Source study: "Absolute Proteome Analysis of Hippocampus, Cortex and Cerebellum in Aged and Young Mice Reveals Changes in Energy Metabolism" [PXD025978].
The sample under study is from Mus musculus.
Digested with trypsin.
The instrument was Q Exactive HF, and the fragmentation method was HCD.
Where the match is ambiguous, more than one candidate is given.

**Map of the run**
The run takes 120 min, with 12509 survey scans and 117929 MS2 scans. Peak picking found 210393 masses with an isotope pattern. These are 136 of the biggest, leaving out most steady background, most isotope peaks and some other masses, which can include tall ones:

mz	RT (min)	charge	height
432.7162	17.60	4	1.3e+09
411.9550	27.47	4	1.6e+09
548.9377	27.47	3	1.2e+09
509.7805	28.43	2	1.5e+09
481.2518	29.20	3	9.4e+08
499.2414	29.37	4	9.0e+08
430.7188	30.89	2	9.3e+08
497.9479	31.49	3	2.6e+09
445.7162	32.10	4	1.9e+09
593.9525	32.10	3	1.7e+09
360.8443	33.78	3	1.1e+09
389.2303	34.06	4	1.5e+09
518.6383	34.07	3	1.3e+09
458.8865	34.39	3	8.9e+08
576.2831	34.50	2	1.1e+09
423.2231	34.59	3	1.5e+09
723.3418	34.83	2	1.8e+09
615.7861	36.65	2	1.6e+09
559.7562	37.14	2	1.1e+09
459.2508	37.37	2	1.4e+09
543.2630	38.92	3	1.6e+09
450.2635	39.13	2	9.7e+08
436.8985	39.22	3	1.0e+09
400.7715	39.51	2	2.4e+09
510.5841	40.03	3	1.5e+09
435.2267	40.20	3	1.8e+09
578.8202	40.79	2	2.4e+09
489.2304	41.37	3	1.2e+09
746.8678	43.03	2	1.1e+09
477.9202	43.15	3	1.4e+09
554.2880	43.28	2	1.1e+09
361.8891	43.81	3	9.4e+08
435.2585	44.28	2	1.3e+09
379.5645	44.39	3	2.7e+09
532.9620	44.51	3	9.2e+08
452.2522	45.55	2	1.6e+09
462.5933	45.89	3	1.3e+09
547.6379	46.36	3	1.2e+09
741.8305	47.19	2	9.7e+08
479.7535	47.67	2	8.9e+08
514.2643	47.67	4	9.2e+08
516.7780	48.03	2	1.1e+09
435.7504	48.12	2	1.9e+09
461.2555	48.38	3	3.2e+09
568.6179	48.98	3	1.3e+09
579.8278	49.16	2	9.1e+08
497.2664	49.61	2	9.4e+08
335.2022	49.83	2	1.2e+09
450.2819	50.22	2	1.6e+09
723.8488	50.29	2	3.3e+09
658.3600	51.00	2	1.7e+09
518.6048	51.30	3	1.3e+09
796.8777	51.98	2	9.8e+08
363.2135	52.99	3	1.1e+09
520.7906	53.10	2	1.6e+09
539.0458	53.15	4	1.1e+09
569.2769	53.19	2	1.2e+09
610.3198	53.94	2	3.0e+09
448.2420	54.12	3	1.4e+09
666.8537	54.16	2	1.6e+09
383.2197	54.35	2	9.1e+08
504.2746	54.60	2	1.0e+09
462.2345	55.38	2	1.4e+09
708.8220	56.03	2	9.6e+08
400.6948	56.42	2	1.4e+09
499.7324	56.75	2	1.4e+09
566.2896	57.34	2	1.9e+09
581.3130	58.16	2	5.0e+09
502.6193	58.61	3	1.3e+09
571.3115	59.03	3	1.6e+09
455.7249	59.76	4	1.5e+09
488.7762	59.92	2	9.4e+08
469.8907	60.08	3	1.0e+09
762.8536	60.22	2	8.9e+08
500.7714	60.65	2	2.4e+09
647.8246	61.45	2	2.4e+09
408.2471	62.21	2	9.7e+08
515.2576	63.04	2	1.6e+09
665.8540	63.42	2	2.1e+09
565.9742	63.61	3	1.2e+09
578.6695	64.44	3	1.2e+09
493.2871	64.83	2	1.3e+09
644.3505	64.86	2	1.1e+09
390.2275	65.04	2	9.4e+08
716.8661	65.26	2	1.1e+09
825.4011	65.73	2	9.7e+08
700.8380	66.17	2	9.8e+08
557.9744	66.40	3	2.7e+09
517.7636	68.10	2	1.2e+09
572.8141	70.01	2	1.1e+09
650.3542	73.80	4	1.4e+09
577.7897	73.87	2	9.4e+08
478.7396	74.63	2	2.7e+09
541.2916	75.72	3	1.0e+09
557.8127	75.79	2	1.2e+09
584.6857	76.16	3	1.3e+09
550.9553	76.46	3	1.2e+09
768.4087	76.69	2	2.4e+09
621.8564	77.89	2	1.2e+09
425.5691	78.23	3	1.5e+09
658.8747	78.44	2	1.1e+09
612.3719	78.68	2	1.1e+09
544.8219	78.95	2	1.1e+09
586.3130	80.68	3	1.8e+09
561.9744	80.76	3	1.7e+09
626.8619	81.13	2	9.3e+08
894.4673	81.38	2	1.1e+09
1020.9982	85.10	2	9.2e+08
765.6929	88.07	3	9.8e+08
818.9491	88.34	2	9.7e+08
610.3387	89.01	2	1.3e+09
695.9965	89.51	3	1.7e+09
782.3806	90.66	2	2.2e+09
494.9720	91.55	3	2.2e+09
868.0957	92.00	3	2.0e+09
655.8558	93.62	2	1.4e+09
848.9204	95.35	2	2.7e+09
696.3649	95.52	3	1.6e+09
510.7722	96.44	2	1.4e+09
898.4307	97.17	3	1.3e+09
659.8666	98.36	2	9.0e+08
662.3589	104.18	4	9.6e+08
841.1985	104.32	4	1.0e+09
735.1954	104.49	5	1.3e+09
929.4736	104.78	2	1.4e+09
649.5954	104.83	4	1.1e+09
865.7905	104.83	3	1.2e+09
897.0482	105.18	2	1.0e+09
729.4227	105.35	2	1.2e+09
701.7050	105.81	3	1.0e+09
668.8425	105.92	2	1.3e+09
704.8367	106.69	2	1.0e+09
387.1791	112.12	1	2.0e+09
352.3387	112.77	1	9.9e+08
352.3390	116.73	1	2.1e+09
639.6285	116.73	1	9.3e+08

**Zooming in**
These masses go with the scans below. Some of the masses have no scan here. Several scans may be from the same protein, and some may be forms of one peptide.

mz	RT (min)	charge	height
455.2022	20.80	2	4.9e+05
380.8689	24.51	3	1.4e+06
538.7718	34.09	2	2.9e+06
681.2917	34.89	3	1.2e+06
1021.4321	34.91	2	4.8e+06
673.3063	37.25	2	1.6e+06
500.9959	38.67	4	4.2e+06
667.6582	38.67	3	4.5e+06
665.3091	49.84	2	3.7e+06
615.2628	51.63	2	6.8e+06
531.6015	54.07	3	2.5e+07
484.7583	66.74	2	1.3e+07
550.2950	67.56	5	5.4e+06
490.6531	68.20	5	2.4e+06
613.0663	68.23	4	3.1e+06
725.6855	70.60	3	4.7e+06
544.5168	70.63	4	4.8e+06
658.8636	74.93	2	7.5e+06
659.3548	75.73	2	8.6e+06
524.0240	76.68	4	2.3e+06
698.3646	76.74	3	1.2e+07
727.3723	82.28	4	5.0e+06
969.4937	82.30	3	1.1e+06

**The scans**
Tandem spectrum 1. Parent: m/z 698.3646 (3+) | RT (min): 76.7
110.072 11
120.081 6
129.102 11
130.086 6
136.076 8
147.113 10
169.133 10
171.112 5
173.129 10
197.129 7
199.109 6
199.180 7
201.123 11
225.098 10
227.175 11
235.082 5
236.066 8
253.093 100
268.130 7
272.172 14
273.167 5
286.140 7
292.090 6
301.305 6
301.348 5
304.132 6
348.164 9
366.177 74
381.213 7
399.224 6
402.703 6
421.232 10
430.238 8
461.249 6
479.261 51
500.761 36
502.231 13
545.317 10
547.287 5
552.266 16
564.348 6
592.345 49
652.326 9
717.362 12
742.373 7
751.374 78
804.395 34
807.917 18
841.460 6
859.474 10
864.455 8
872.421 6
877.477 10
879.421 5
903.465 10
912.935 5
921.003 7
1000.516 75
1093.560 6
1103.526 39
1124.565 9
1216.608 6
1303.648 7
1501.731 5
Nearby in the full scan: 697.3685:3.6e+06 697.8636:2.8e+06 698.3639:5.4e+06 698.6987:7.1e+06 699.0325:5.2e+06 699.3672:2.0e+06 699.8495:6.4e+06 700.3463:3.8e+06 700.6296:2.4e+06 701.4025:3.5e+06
Top candidate: DHILLPTSICPVSGDRQGGK - firm
Protein: Diacylglycerol kinase gamma (Dgkg, Q91WG7)
Fragment annotation: imm. H = 110.072, y1-H2O = 129.102, y1-NH3 = 130.086, y1 = 147.113, int(PV-CO) = 169.133, int(PT-CO) = 171.112, int(SI-CO) = 173.129, int(PV) = 197.129, int(PT) = 199.109, int(IL-CO) = 199.180, int(SI) = 201.123, a2 = 225.098, int(IL) = 227.175, b2-H2O = 235.082, b2 = 253.093, int(PTS-H2O) = 268.130, int(PTS) = 286.140, int(SIC) = 304.132, b3-H2O = 348.164, b3 = 366.177, int(LPTS) = 399.224, y8++ = 402.703, b8-H2O++ = 430.238, b4-H2O = 461.249, b4 = 479.261, y10++ = 500.761, int(PTSIC) = 502.231, y5 = 545.317, b10++ = 547.287, y11++ = 552.266, a5 = 564.348, b5 = 592.345, y13++ = 652.326, y7 = 717.362, y15-H2O++ = 742.373, y15++ = 751.374, y8 = 804.395, y16++ = 807.917, b8-H2O = 859.474, y17++ = 864.455, b8 = 877.477, y9 = 903.465, y18++ = 921.003, y10 = 1000.516, b10 = 1093.560, y11 = 1103.526, y12 = 1216.608, y13 = 1303.648, y15 = 1501.731

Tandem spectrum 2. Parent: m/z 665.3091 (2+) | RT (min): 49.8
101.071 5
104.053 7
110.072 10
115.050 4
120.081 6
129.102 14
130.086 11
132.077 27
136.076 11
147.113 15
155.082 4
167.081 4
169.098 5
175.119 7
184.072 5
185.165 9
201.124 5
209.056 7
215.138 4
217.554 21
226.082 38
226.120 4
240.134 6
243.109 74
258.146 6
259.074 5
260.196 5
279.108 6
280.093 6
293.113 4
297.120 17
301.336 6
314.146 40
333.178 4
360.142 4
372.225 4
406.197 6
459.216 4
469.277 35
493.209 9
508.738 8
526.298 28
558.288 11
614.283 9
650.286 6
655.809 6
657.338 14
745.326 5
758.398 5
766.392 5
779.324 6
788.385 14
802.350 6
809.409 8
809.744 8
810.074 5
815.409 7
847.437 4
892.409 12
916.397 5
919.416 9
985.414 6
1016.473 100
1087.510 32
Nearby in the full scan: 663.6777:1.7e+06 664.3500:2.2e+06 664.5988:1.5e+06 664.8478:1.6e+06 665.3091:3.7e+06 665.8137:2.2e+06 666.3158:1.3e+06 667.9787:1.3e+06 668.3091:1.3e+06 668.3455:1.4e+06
Top candidate: NQAPMMMGPPQK - firm
Protein: Diacylglycerol kinase gamma (Dgkg, Q91WG7)
Fragment annotation: imm. Q = 101.071, imm. M = 104.053, y1-H2O = 129.102, y1-NH3 = 130.086, y1 = 147.113, int(GP) = 155.082, int(AP) = 169.098, b2-NH3 = 226.082, int(PQ) = 226.120, b2 = 243.109, y2-NH3 = 258.146, b3-NH3 = 297.120, b3 = 314.146, int(PMM) = 360.142, y3 = 372.225, y4 = 469.277, y9++ = 508.738, y5 = 526.298, y6 = 657.338, y7 = 788.385, y8 = 919.416, y9 = 1016.473, y10 = 1087.510
Probable second peptide in the scan: NRDVEMGNSVIEENEMK [z=3] - y5 = 650.286, b6 = 745.326, y6 = 779.324, b7 = 802.350, y7 = 892.409, b8 = 916.397

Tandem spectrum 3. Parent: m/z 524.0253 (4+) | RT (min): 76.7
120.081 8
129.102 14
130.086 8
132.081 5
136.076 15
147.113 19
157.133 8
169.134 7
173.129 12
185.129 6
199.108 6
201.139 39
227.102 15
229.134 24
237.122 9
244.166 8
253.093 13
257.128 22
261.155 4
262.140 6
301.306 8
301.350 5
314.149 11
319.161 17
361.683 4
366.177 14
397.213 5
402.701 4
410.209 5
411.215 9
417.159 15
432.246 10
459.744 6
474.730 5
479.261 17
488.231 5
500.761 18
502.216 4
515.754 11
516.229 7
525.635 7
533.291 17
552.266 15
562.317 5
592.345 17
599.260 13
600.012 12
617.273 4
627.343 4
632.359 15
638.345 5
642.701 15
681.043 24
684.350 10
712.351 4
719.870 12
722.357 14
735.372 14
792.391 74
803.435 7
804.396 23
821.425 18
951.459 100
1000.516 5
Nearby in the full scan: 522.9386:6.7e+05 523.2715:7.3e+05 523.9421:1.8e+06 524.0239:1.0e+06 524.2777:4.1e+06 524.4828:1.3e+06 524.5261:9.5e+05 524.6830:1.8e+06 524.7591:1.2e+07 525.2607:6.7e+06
The same neutral mass as scan 1, at another charge and at about the same time. Recurring here: that scan's b4, b5, y1, y8, y8++, y10, y10++ and y11++.
Top candidate: DHILLPTSICPVSGDRQGGK - good
Protein: Diacylglycerol kinase gamma (Dgkg, Q91WG7)
Fragment annotation: y1-H2O = 129.102, y1-NH3 = 130.086, y1 = 147.113, b2 = 253.093, y3 = 261.155, b3 = 366.177, y8++ = 402.701, b4 = 479.261, y10++ = 500.761, y11++ = 552.266, b5 = 592.345, y8 = 804.396, y10 = 1000.516

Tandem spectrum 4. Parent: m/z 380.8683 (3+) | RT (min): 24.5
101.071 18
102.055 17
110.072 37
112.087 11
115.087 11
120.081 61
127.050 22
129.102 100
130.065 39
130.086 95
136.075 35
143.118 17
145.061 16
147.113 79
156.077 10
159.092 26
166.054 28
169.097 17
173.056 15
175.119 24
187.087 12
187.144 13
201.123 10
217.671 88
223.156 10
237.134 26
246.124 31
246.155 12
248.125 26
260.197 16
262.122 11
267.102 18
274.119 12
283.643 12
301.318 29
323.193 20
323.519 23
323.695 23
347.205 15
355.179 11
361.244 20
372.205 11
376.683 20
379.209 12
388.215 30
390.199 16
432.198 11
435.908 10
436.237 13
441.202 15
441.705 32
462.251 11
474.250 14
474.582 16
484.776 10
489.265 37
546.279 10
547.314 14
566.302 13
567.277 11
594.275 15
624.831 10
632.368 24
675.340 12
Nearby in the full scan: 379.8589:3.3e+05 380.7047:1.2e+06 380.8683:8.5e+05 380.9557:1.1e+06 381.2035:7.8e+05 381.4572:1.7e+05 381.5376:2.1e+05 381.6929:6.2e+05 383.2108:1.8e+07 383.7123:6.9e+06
Top candidate: GDGRHAWTLK - firm
Protein: Diacylglycerol kinase gamma (Dgkg, Q91WG7)
Fragment annotation: imm. H = 110.072, imm. R-NH3 = 112.087, y1-H2O = 129.102, y1-NH3 = 130.086, a2 = 145.061, y1 = 147.113, imm. W = 159.092, b2 = 173.056, y2 = 260.197, b5++ = 262.122, y8+++ = 323.519, y3 = 361.244, b8-H2O++ = 432.198, b8++ = 441.202, y8++ = 484.776, b6 = 594.275

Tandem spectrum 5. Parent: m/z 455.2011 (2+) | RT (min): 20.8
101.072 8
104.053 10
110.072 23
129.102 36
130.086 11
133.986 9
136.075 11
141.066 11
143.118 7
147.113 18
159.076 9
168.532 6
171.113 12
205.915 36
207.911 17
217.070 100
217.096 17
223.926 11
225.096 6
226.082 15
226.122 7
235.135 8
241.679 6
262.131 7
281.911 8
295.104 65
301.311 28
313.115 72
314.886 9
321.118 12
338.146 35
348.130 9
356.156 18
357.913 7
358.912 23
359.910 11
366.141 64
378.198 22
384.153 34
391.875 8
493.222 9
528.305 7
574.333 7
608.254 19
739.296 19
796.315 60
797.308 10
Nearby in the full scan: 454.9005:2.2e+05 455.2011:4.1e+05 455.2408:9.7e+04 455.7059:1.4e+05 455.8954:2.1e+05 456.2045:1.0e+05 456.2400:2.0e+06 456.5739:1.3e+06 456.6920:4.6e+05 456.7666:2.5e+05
Top candidate: LGMDDSGSK - firm
Protein: Diacylglycerol kinase gamma (Dgkg, Q91WG7)
Fragment annotation: imm. M = 104.053, y1-H2O = 129.102, y1-NH3 = 130.086, a2 = 143.118, y1 = 147.113, b2 = 171.113, y4 = 378.198, y5 = 493.222, y6 = 608.254, y7 = 739.296, y8 = 796.315

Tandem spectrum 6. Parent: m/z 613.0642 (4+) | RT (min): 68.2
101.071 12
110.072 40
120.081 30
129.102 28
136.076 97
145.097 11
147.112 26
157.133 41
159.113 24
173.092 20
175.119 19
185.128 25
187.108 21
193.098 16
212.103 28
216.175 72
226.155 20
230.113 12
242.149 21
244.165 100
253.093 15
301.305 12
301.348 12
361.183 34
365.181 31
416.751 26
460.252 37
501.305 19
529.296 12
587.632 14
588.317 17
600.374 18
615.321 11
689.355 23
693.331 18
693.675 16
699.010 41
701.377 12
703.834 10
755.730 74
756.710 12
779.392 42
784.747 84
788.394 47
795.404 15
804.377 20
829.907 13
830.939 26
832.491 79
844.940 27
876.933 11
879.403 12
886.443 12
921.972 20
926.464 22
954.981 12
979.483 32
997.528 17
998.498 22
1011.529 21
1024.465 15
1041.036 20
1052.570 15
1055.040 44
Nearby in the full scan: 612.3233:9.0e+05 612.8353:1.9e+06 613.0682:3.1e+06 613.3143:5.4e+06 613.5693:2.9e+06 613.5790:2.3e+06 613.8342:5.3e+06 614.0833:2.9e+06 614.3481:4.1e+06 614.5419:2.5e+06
Top candidate: LAGLHDAILRMPHGYDTQVGER - firm
Protein: Iron-sulfur clusters transporter ABCB7, mitochondrial (Abcb7, Q61102)
Fragment annotation: imm. Q = 101.071, imm. H = 110.072, imm. Y = 136.076, a2 = 157.133, y1 = 175.119, b2 = 185.128, b3 = 242.149, y3 = 361.183, y4 = 460.252, b16+++ = 587.632, y5 = 588.317, y6 = 689.355, y18+++ = 699.010, y21+++ = 779.392, y7 = 804.377, y14++ = 829.907, y15++ = 886.443, y16++ = 921.972, y17++ = 979.483, y9 = 1024.465

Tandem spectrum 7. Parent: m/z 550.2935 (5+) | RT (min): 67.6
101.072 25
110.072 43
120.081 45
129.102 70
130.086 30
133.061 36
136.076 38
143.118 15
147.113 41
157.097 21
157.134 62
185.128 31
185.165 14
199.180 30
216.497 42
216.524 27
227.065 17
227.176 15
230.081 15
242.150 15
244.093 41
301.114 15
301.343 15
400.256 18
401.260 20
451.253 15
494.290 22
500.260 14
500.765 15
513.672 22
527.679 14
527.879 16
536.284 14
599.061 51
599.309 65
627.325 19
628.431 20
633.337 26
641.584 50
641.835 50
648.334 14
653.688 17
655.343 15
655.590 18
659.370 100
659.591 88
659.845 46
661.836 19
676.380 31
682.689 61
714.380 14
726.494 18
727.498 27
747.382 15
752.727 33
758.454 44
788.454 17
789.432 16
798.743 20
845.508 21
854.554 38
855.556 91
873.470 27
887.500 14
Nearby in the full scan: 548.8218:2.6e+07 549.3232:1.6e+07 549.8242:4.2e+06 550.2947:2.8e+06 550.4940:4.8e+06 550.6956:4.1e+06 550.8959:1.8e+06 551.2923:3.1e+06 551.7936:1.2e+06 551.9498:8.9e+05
Against scan 6, this peptide measures about 298.20 Da heavier. Shared peaks include scan 6's b2 and b3. Shifted by that mass: that scan's y4 to 758.454 (y7 here).
Top candidate: LAGLHDAILRMPHGYDTQVGERGLK - good
Protein: Iron-sulfur clusters transporter ABCB7, mitochondrial (Abcb7, Q61102)
Fragment annotation: imm. Q = 101.072, imm. H = 110.072, y1-H2O = 129.102, y1-NH3 = 130.086, imm. Y = 136.076, y1 = 147.113, a2 = 157.134, b2 = 185.128, b3 = 242.150, y9++ = 494.290, y24^5 = 527.679, y24^5 isotope = 527.879, y11++ = 633.337, y12++ = 661.836, y19+++ = 714.380, y20+++ = 752.727, y7 = 758.454

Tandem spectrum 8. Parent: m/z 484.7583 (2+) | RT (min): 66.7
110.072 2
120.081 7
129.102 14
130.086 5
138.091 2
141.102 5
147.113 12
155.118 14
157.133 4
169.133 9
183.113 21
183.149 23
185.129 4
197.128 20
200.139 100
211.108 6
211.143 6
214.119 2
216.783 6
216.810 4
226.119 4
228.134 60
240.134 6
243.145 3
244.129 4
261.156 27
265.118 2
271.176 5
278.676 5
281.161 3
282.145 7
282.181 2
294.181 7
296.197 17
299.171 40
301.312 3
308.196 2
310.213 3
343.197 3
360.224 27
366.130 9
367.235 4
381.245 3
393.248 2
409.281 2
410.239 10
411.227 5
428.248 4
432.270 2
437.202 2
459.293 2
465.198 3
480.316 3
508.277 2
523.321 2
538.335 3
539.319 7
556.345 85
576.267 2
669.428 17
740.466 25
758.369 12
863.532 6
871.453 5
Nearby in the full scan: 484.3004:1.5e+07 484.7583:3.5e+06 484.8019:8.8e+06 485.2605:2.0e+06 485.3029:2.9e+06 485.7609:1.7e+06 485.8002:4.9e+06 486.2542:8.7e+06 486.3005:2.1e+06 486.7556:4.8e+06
Top candidate: PISYDVFK - good
Protein: Diacylglycerol kinase gamma (Dgkg, Q91WG7)
Fragment annotation: imm. F = 120.081, y1-H2O = 129.102, y1-NH3 = 130.086, y1 = 147.113, a2 = 183.149, b2 = 211.143, y2 = 294.181, y3 = 393.248, y4 = 508.277, b5 = 576.267, y6 = 758.369, y7 = 871.453

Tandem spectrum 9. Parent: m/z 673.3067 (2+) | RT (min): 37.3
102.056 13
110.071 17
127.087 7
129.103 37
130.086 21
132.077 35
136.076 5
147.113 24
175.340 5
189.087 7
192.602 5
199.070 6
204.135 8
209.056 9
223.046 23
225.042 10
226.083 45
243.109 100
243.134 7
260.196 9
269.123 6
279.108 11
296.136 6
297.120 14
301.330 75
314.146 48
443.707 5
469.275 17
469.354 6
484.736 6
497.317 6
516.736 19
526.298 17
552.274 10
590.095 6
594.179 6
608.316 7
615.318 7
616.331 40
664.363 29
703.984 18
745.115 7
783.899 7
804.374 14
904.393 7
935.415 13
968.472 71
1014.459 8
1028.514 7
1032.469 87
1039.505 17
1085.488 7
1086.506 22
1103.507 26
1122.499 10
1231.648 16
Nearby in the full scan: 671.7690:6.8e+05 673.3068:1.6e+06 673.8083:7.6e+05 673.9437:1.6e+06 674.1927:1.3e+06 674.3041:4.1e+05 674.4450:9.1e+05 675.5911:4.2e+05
Against scan 2, the neutral mass is about 16.00 Da heavier. The peaks in common include that scan's b2, b3, y1, y4 and y5. Shifted by that mass, divided by the ion's charge: that scan's y7 to 804.374, y8 to 935.415, y9 to 1032.469, y9++ to 516.736, y10 to 1103.507.
Top candidate: NQAPMMM[Oxidation]GPPQK - tentative; alternatively NQAPMM[Oxidation]MGPPQK - tentative
These differ only in where the modification sits.
Protein: Diacylglycerol kinase gamma (Dgkg, Q91WG7)
Fragment annotation under the best match: y1-H2O = 129.103, y1-NH3 = 130.086, y1 = 147.113, b2-NH3 = 226.083, b2 = 243.109, b3-H2O = 296.136, b3-NH3 = 297.120, b3 = 314.146, y4 = 469.275, y9-CH4SO++ = 484.736, y9++ = 516.736, y5 = 526.298, y7 = 804.374, y8 = 935.415, y9-CH4SO = 968.472, y9 = 1032.469, y10-CH4SO = 1039.505, y10 = 1103.507

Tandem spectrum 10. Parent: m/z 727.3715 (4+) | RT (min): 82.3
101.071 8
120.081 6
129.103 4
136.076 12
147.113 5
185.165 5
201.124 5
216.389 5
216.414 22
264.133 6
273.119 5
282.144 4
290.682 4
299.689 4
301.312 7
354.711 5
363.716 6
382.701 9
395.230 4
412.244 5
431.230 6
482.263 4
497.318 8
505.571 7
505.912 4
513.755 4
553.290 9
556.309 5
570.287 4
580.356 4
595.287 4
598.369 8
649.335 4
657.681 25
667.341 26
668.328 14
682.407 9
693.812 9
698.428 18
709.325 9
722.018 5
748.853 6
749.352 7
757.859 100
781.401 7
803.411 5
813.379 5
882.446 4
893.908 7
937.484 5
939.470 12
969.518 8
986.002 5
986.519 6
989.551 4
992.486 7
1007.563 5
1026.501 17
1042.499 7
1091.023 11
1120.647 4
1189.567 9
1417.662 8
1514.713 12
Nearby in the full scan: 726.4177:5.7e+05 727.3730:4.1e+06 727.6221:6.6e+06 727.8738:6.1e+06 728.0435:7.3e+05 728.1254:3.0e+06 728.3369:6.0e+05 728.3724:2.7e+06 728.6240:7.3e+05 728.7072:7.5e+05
Top candidate: VRLQTQPPSLSGQPPMYSGTLDCFRK - firm
Protein: Mitochondrial carnitine/acylcarnitine carrier protein (Slc25a20, Q9Z2Z6)
Fragment annotation: imm. Q = 101.071, b2-NH3++ = 120.081, y1-H2O = 129.103, imm. Y = 136.076, y1 = 147.113, int(SL) = 201.124, int(PPS-H2O) = 264.133, int(SGQ) = 273.119, int(PPS) = 282.144, b5-H2O++ = 290.682, b5++ = 299.689, b6-H2O++ = 354.711, b6++ = 363.716, int(PPSL) = 395.230, b7++ = 412.244, int(PPSLS) = 482.263, b4 = 497.318, y13+++ = 505.571, y9++ = 513.755, y4 = 553.290, int(PSLSGQ) = 570.287, b5-H2O = 580.356, y10++ = 595.287, b5 = 598.369, y13-H2O++ = 748.853, y13-NH3++ = 749.352, y13++ = 757.859, y6 = 781.401, y14-NH3++ = 813.379, y7 = 882.446, y16++ = 893.908, y8 = 939.470, b9-H2O = 989.551, b9 = 1007.563, y9 = 1026.501, y19++ = 1042.499, y20++ = 1091.023, b10 = 1120.647, y10 = 1189.567, y12 = 1417.662, y13 = 1514.713

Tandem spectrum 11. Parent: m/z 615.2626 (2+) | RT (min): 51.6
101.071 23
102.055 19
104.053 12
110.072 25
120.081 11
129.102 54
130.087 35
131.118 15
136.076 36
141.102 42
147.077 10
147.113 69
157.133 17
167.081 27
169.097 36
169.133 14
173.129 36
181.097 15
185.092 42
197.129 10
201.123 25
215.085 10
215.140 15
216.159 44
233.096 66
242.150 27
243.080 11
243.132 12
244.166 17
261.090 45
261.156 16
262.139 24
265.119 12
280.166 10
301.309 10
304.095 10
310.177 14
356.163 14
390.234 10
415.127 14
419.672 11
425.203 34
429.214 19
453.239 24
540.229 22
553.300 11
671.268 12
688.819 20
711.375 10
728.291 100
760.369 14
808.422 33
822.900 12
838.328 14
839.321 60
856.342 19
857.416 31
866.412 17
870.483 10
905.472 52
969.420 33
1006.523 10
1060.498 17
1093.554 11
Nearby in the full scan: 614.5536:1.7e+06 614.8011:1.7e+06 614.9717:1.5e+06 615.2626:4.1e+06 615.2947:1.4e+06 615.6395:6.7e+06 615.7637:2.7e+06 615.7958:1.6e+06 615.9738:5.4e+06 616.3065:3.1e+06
Top candidate: EMLQGMDYDK - firm
Protein: Diacylglycerol kinase gamma (Dgkg, Q91WG7)
Fragment annotation: imm. Q = 101.071, a1 = 102.055, imm. M = 104.053, y1-H2O = 129.102, y1-NH3 = 130.087, imm. Y = 136.076, y1 = 147.113, a2 = 233.096, int(LQ) = 242.150, b2-H2O = 243.080, b2 = 261.090, y2 = 262.139, int(GMD) = 304.095, b3-H2O = 356.163, y7-H2O++ = 419.672, y3 = 425.203, y4 = 540.229, y5 = 671.268, y6 = 728.291, y7-NH3 = 839.321, y7 = 856.342

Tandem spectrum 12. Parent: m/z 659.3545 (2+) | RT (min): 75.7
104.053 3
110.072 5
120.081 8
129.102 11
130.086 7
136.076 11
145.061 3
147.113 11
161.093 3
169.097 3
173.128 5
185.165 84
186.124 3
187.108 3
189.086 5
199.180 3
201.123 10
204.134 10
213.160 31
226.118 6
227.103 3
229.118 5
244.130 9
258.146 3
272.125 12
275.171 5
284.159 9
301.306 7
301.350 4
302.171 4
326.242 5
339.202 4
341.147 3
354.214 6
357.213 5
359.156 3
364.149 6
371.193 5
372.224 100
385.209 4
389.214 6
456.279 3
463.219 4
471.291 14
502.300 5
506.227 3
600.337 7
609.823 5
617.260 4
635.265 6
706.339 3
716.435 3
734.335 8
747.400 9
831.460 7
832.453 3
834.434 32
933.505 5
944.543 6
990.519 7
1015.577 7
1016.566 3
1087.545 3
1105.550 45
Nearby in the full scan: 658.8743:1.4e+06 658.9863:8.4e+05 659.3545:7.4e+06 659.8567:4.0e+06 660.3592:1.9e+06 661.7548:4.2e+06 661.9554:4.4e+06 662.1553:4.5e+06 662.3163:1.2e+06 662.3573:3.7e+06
Top candidate: VLN[Deamidated]GVSFEVPAGK - firm
Protein: Iron-sulfur clusters transporter ABCB7, mitochondrial (Abcb7, Q61102)
Fragment annotation: imm. F = 120.081, y1-H2O = 129.102, y1-NH3 = 130.086, y1 = 147.113, int(PA) = 169.097, a2 = 185.165, y2-H2O = 186.124, y2-NH3 = 187.108, int(LN[Deamidated]-CO) = 201.123, y2 = 204.134, b2 = 213.160, int(PAG) = 226.118, int(LN[Deamidated]) = 229.118, int(GVS) = 244.130, y3-NH3 = 258.146, int(N[Deamidated]GV) = 272.125, y3 = 275.171, y4-H2O = 354.214, a4 = 357.213, int(N[Deamidated]GVS) = 359.156, int(SFE) = 364.149, y4 = 372.224, b4 = 385.209, int(VSFE) = 463.219, y5 = 471.291, y6 = 600.337, y12++ = 609.823, y7 = 747.400, y8 = 834.434, y9 = 933.505, y10 = 990.519, y11-H2O = 1087.545, y11 = 1105.550

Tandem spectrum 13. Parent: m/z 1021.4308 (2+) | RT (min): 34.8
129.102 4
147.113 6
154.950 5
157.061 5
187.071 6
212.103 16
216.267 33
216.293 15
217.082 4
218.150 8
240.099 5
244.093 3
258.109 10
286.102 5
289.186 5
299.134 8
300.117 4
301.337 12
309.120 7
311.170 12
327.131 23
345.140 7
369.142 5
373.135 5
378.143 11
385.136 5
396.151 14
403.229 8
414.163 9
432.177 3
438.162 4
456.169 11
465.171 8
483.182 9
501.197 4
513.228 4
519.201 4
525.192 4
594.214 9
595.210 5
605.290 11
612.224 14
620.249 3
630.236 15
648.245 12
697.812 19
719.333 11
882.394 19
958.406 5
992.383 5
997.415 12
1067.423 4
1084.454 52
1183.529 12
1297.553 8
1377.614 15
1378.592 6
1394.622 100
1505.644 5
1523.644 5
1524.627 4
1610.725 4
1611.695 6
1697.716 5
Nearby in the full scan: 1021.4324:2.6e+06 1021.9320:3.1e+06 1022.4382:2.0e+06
Top candidate: EGASSSEPNVSDYNSDNAAK - firm
Protein: Diacylglycerol kinase gamma (Dgkg, Q91WG7)
Fragment annotation: y1-H2O = 129.102, y1 = 147.113, b2 = 187.071, int(PN) = 212.103, int(SE) = 217.082, y2 = 218.150, b3-H2O = 240.099, b3 = 258.109, y3 = 289.186, int(PNV) = 311.170, b4-H2O = 327.131, b4 = 345.140, y4 = 403.229, b5-H2O = 414.163, b5 = 432.177, b6-H2O = 501.197, int(PNVSD) = 513.228, b6 = 519.201, y6 = 605.290, a7 = 620.249, b7-H2O = 630.236, b7 = 648.245, y13++ = 697.812, y7 = 719.333, y8 = 882.394, b10 = 958.406, y9 = 997.415, y10-NH3 = 1067.423, y10 = 1084.454, y11 = 1183.529, y12 = 1297.553, y13 = 1394.622, y14-H2O = 1505.644, y14 = 1523.644, b15 = 1524.627, y16 = 1697.716

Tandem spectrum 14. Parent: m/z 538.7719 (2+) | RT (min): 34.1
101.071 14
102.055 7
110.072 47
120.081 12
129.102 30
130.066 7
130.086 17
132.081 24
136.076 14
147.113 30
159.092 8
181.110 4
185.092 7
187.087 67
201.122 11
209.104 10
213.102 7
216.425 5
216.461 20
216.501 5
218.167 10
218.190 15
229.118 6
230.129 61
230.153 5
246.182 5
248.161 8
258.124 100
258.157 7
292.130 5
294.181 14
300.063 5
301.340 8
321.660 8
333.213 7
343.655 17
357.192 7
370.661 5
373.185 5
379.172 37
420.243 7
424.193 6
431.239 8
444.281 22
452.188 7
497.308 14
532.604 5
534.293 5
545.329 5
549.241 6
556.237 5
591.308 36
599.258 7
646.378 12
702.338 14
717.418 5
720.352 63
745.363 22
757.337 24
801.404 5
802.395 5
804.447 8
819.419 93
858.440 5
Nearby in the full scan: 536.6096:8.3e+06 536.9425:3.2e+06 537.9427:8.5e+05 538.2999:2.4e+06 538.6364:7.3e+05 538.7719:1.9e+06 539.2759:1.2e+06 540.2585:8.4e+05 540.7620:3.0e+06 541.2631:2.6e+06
Top candidate: AWVEGNSSVK - firm
Protein: Diacylglycerol kinase gamma (Dgkg, Q91WG7)
Fragment annotation: imm. E = 102.055, y1-H2O = 129.102, y1-NH3 = 130.086, y1 = 147.113, imm. W = 159.092, int(VE-CO) = 201.122, int(VE) = 229.118, a2 = 230.129, y2 = 246.182, b2 = 258.124, y3 = 333.213, b3 = 357.192, y4 = 420.243, y5 = 534.293, y6 = 591.308, y7-H2O = 702.338, y7 = 720.352, y8-H2O = 801.404, y8-NH3 = 802.395, y8 = 819.419

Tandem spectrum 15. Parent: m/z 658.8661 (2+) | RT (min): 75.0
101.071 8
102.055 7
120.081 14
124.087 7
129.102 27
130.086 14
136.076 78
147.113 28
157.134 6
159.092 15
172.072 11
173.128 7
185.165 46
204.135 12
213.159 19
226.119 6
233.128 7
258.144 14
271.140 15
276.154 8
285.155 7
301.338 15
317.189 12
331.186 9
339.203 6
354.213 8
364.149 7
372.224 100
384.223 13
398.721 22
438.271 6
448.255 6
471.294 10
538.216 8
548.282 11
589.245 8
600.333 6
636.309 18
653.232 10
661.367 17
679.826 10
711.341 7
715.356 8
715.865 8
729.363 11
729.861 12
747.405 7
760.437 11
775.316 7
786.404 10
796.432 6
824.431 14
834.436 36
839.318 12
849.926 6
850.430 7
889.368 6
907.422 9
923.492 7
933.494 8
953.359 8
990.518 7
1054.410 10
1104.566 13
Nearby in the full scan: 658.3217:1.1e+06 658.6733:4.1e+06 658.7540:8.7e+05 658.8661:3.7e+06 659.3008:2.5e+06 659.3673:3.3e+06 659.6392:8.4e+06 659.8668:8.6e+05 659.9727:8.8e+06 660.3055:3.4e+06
Relative to scan 12, the neutral mass is about 0.98 Da lighter. Shared peaks include scan 12's y2, y4, y5, y6, y7, y8, y9 and y10. Moved by the same mass: that scan's b4 to 384.223, y11 to 1104.566.
Top candidate: VLNGVSFEVPAGK - firm
Protein: Iron-sulfur clusters transporter ABCB7, mitochondrial (Abcb7, Q61102)
Fragment annotation: imm. E = 102.055, imm. F = 120.081, y1-H2O = 129.102, y1-NH3 = 130.086, y1 = 147.113, a2 = 185.165, y2 = 204.135, b2 = 213.159, int(PAG) = 226.119, y3-NH3 = 258.144, int(NGV) = 271.140, int(LNG) = 285.155, y4-H2O = 354.213, int(SFE) = 364.149, y4 = 372.224, b4 = 384.223, y5 = 471.294, y6 = 600.333, y7 = 747.405, y8 = 834.436, y9 = 933.494, y10 = 990.518, y11 = 1104.566

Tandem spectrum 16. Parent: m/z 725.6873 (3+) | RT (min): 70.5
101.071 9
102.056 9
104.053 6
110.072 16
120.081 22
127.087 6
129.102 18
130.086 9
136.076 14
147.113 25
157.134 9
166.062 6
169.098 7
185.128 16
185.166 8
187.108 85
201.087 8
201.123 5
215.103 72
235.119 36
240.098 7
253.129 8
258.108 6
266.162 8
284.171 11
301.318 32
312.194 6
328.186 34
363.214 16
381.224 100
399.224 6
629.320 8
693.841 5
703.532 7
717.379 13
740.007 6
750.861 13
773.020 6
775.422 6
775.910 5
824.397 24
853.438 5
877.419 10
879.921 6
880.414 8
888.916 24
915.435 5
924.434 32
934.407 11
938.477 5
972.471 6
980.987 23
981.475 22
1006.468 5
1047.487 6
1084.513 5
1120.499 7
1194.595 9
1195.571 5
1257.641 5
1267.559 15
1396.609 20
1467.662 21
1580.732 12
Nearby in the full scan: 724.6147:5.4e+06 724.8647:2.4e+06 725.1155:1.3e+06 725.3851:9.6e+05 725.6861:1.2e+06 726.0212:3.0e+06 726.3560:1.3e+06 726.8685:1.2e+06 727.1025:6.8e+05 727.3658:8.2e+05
Top candidate: DVLAEFNEGGSLRQYDPHK - firm
Protein: Diacylglycerol kinase gamma (Dgkg, Q91WG7)
Fragment annotation: imm. Q = 101.071, imm. E = 102.056, imm. H = 110.072, imm. F = 120.081, y1-H2O = 129.102, y1-NH3 = 130.086, imm. Y = 136.076, y1 = 147.113, int(LA-CO) = 157.134, int(LA) = 185.128, a2 = 187.108, int(AE) = 201.087, int(SL) = 201.123, b2 = 215.103, int(PH) = 235.119, y2-H2O = 266.162, y2 = 284.171, b3 = 328.186, y3-H2O = 363.214, y3 = 381.224, b4 = 399.224, y11++ = 629.320, y12++ = 693.841, y13++ = 750.861, y14++ = 824.397, y15-H2O++ = 879.921, y15-H2O++ isotope = 880.414, y15++ = 888.916, y16-H2O++ = 915.435, y16++ = 924.434, y17-NH3++ = 972.471, y17++ = 980.987, b18-NH3++ = 1006.468, y11 = 1257.641

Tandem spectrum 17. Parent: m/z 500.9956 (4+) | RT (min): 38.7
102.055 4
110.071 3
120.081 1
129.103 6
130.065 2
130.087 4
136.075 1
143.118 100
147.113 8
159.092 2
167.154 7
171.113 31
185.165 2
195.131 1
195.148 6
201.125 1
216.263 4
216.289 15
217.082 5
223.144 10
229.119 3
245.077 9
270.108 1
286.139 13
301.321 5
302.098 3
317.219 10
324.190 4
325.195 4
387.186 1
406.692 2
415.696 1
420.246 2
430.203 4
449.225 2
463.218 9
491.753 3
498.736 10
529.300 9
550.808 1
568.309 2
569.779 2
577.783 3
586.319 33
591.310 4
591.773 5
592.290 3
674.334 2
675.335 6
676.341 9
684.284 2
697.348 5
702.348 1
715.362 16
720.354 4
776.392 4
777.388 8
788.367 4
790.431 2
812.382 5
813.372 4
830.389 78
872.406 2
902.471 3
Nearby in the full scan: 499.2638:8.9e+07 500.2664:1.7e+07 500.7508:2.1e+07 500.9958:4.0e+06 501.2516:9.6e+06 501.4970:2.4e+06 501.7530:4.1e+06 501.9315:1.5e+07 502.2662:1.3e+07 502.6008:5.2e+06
Relative to scan 14, this peptide measures about 924.42 Da heavier. Shared peaks include that scan's y1, y4, y6 and y7.
Top candidate: RSGEVMQHAWVEGNSSVK - good
Protein: Diacylglycerol kinase gamma (Dgkg, Q91WG7)
Fragment annotation: imm. E = 102.055, imm. H = 110.071, y1-H2O = 129.103, y1-NH3 = 130.087, y1 = 147.113, imm. W = 159.092, y4 = 420.246, b4 = 430.203, b8++ = 463.218, b9++ = 498.736, y6 = 591.310, b10++ = 591.773, y7-H2O = 702.348, y7 = 720.354, y14-H2O++ = 777.388, b7 = 788.367

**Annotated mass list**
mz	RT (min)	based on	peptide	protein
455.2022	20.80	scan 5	LGMDDSGSK	Dgkg
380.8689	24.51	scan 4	GDGRHAWTLK	Dgkg
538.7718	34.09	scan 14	AWVEGNSSVK	Dgkg
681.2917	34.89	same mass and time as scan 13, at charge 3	EGASSSEPNVSDYNSDNAAK	Dgkg
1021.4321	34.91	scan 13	EGASSSEPNVSDYNSDNAAK	Dgkg
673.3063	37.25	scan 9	NQAPMMM[Oxidation]GPPQK (site uncertain)	Dgkg
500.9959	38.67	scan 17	RSGEVMQHAWVEGNSSVK	Dgkg
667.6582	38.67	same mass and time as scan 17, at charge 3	RSGEVMQHAWVEGNSSVK	Dgkg
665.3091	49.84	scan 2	NQAPMMMGPPQK	Dgkg
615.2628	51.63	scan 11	EMLQGMDYDK	Dgkg
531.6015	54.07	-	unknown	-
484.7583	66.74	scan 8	PISYDVFK	Dgkg
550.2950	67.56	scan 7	LAGLHDAILRMPHGYDTQVGERGLK	Abcb7
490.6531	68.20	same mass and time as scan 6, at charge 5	LAGLHDAILRMPHGYDTQVGER	Abcb7
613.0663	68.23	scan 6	LAGLHDAILRMPHGYDTQVGER	Abcb7
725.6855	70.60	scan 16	DVLAEFNEGGSLRQYDPHK	Dgkg
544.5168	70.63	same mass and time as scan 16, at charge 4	DVLAEFNEGGSLRQYDPHK	Dgkg
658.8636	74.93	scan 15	VLNGVSFEVPAGK	Abcb7
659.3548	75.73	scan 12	VLN[Deamidated]GVSFEVPAGK	Abcb7
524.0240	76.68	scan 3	DHILLPTSICPVSGDRQGGK	Dgkg
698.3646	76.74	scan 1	DHILLPTSICPVSGDRQGGK	Dgkg
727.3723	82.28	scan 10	VRLQTQPPSLSGQPPMYSGTLDCFRK	Slc25a20
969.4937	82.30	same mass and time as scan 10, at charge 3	VRLQTQPPSLSGQPPMYSGTLDCFRK	Slc25a20

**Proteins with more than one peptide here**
- Scans 1, 2, 3, 4, 5, 8, 9, 11, 13, 14, 16 and 17: 10 peptides of Diacylglycerol kinase gamma (Dgkg, Q91WG7). These scans cover residues 30-56, 93-112, 224-233, 256-274, 327-344, 387-406 and 763-774 of its 788 residues.
- Scans 6, 7, 12 and 15: 3 peptides of Iron-sulfur clusters transporter ABCB7, mitochondrial (Abcb7, Q61102). These scans cover residues 487-499 and 584-608 of its 752 residues.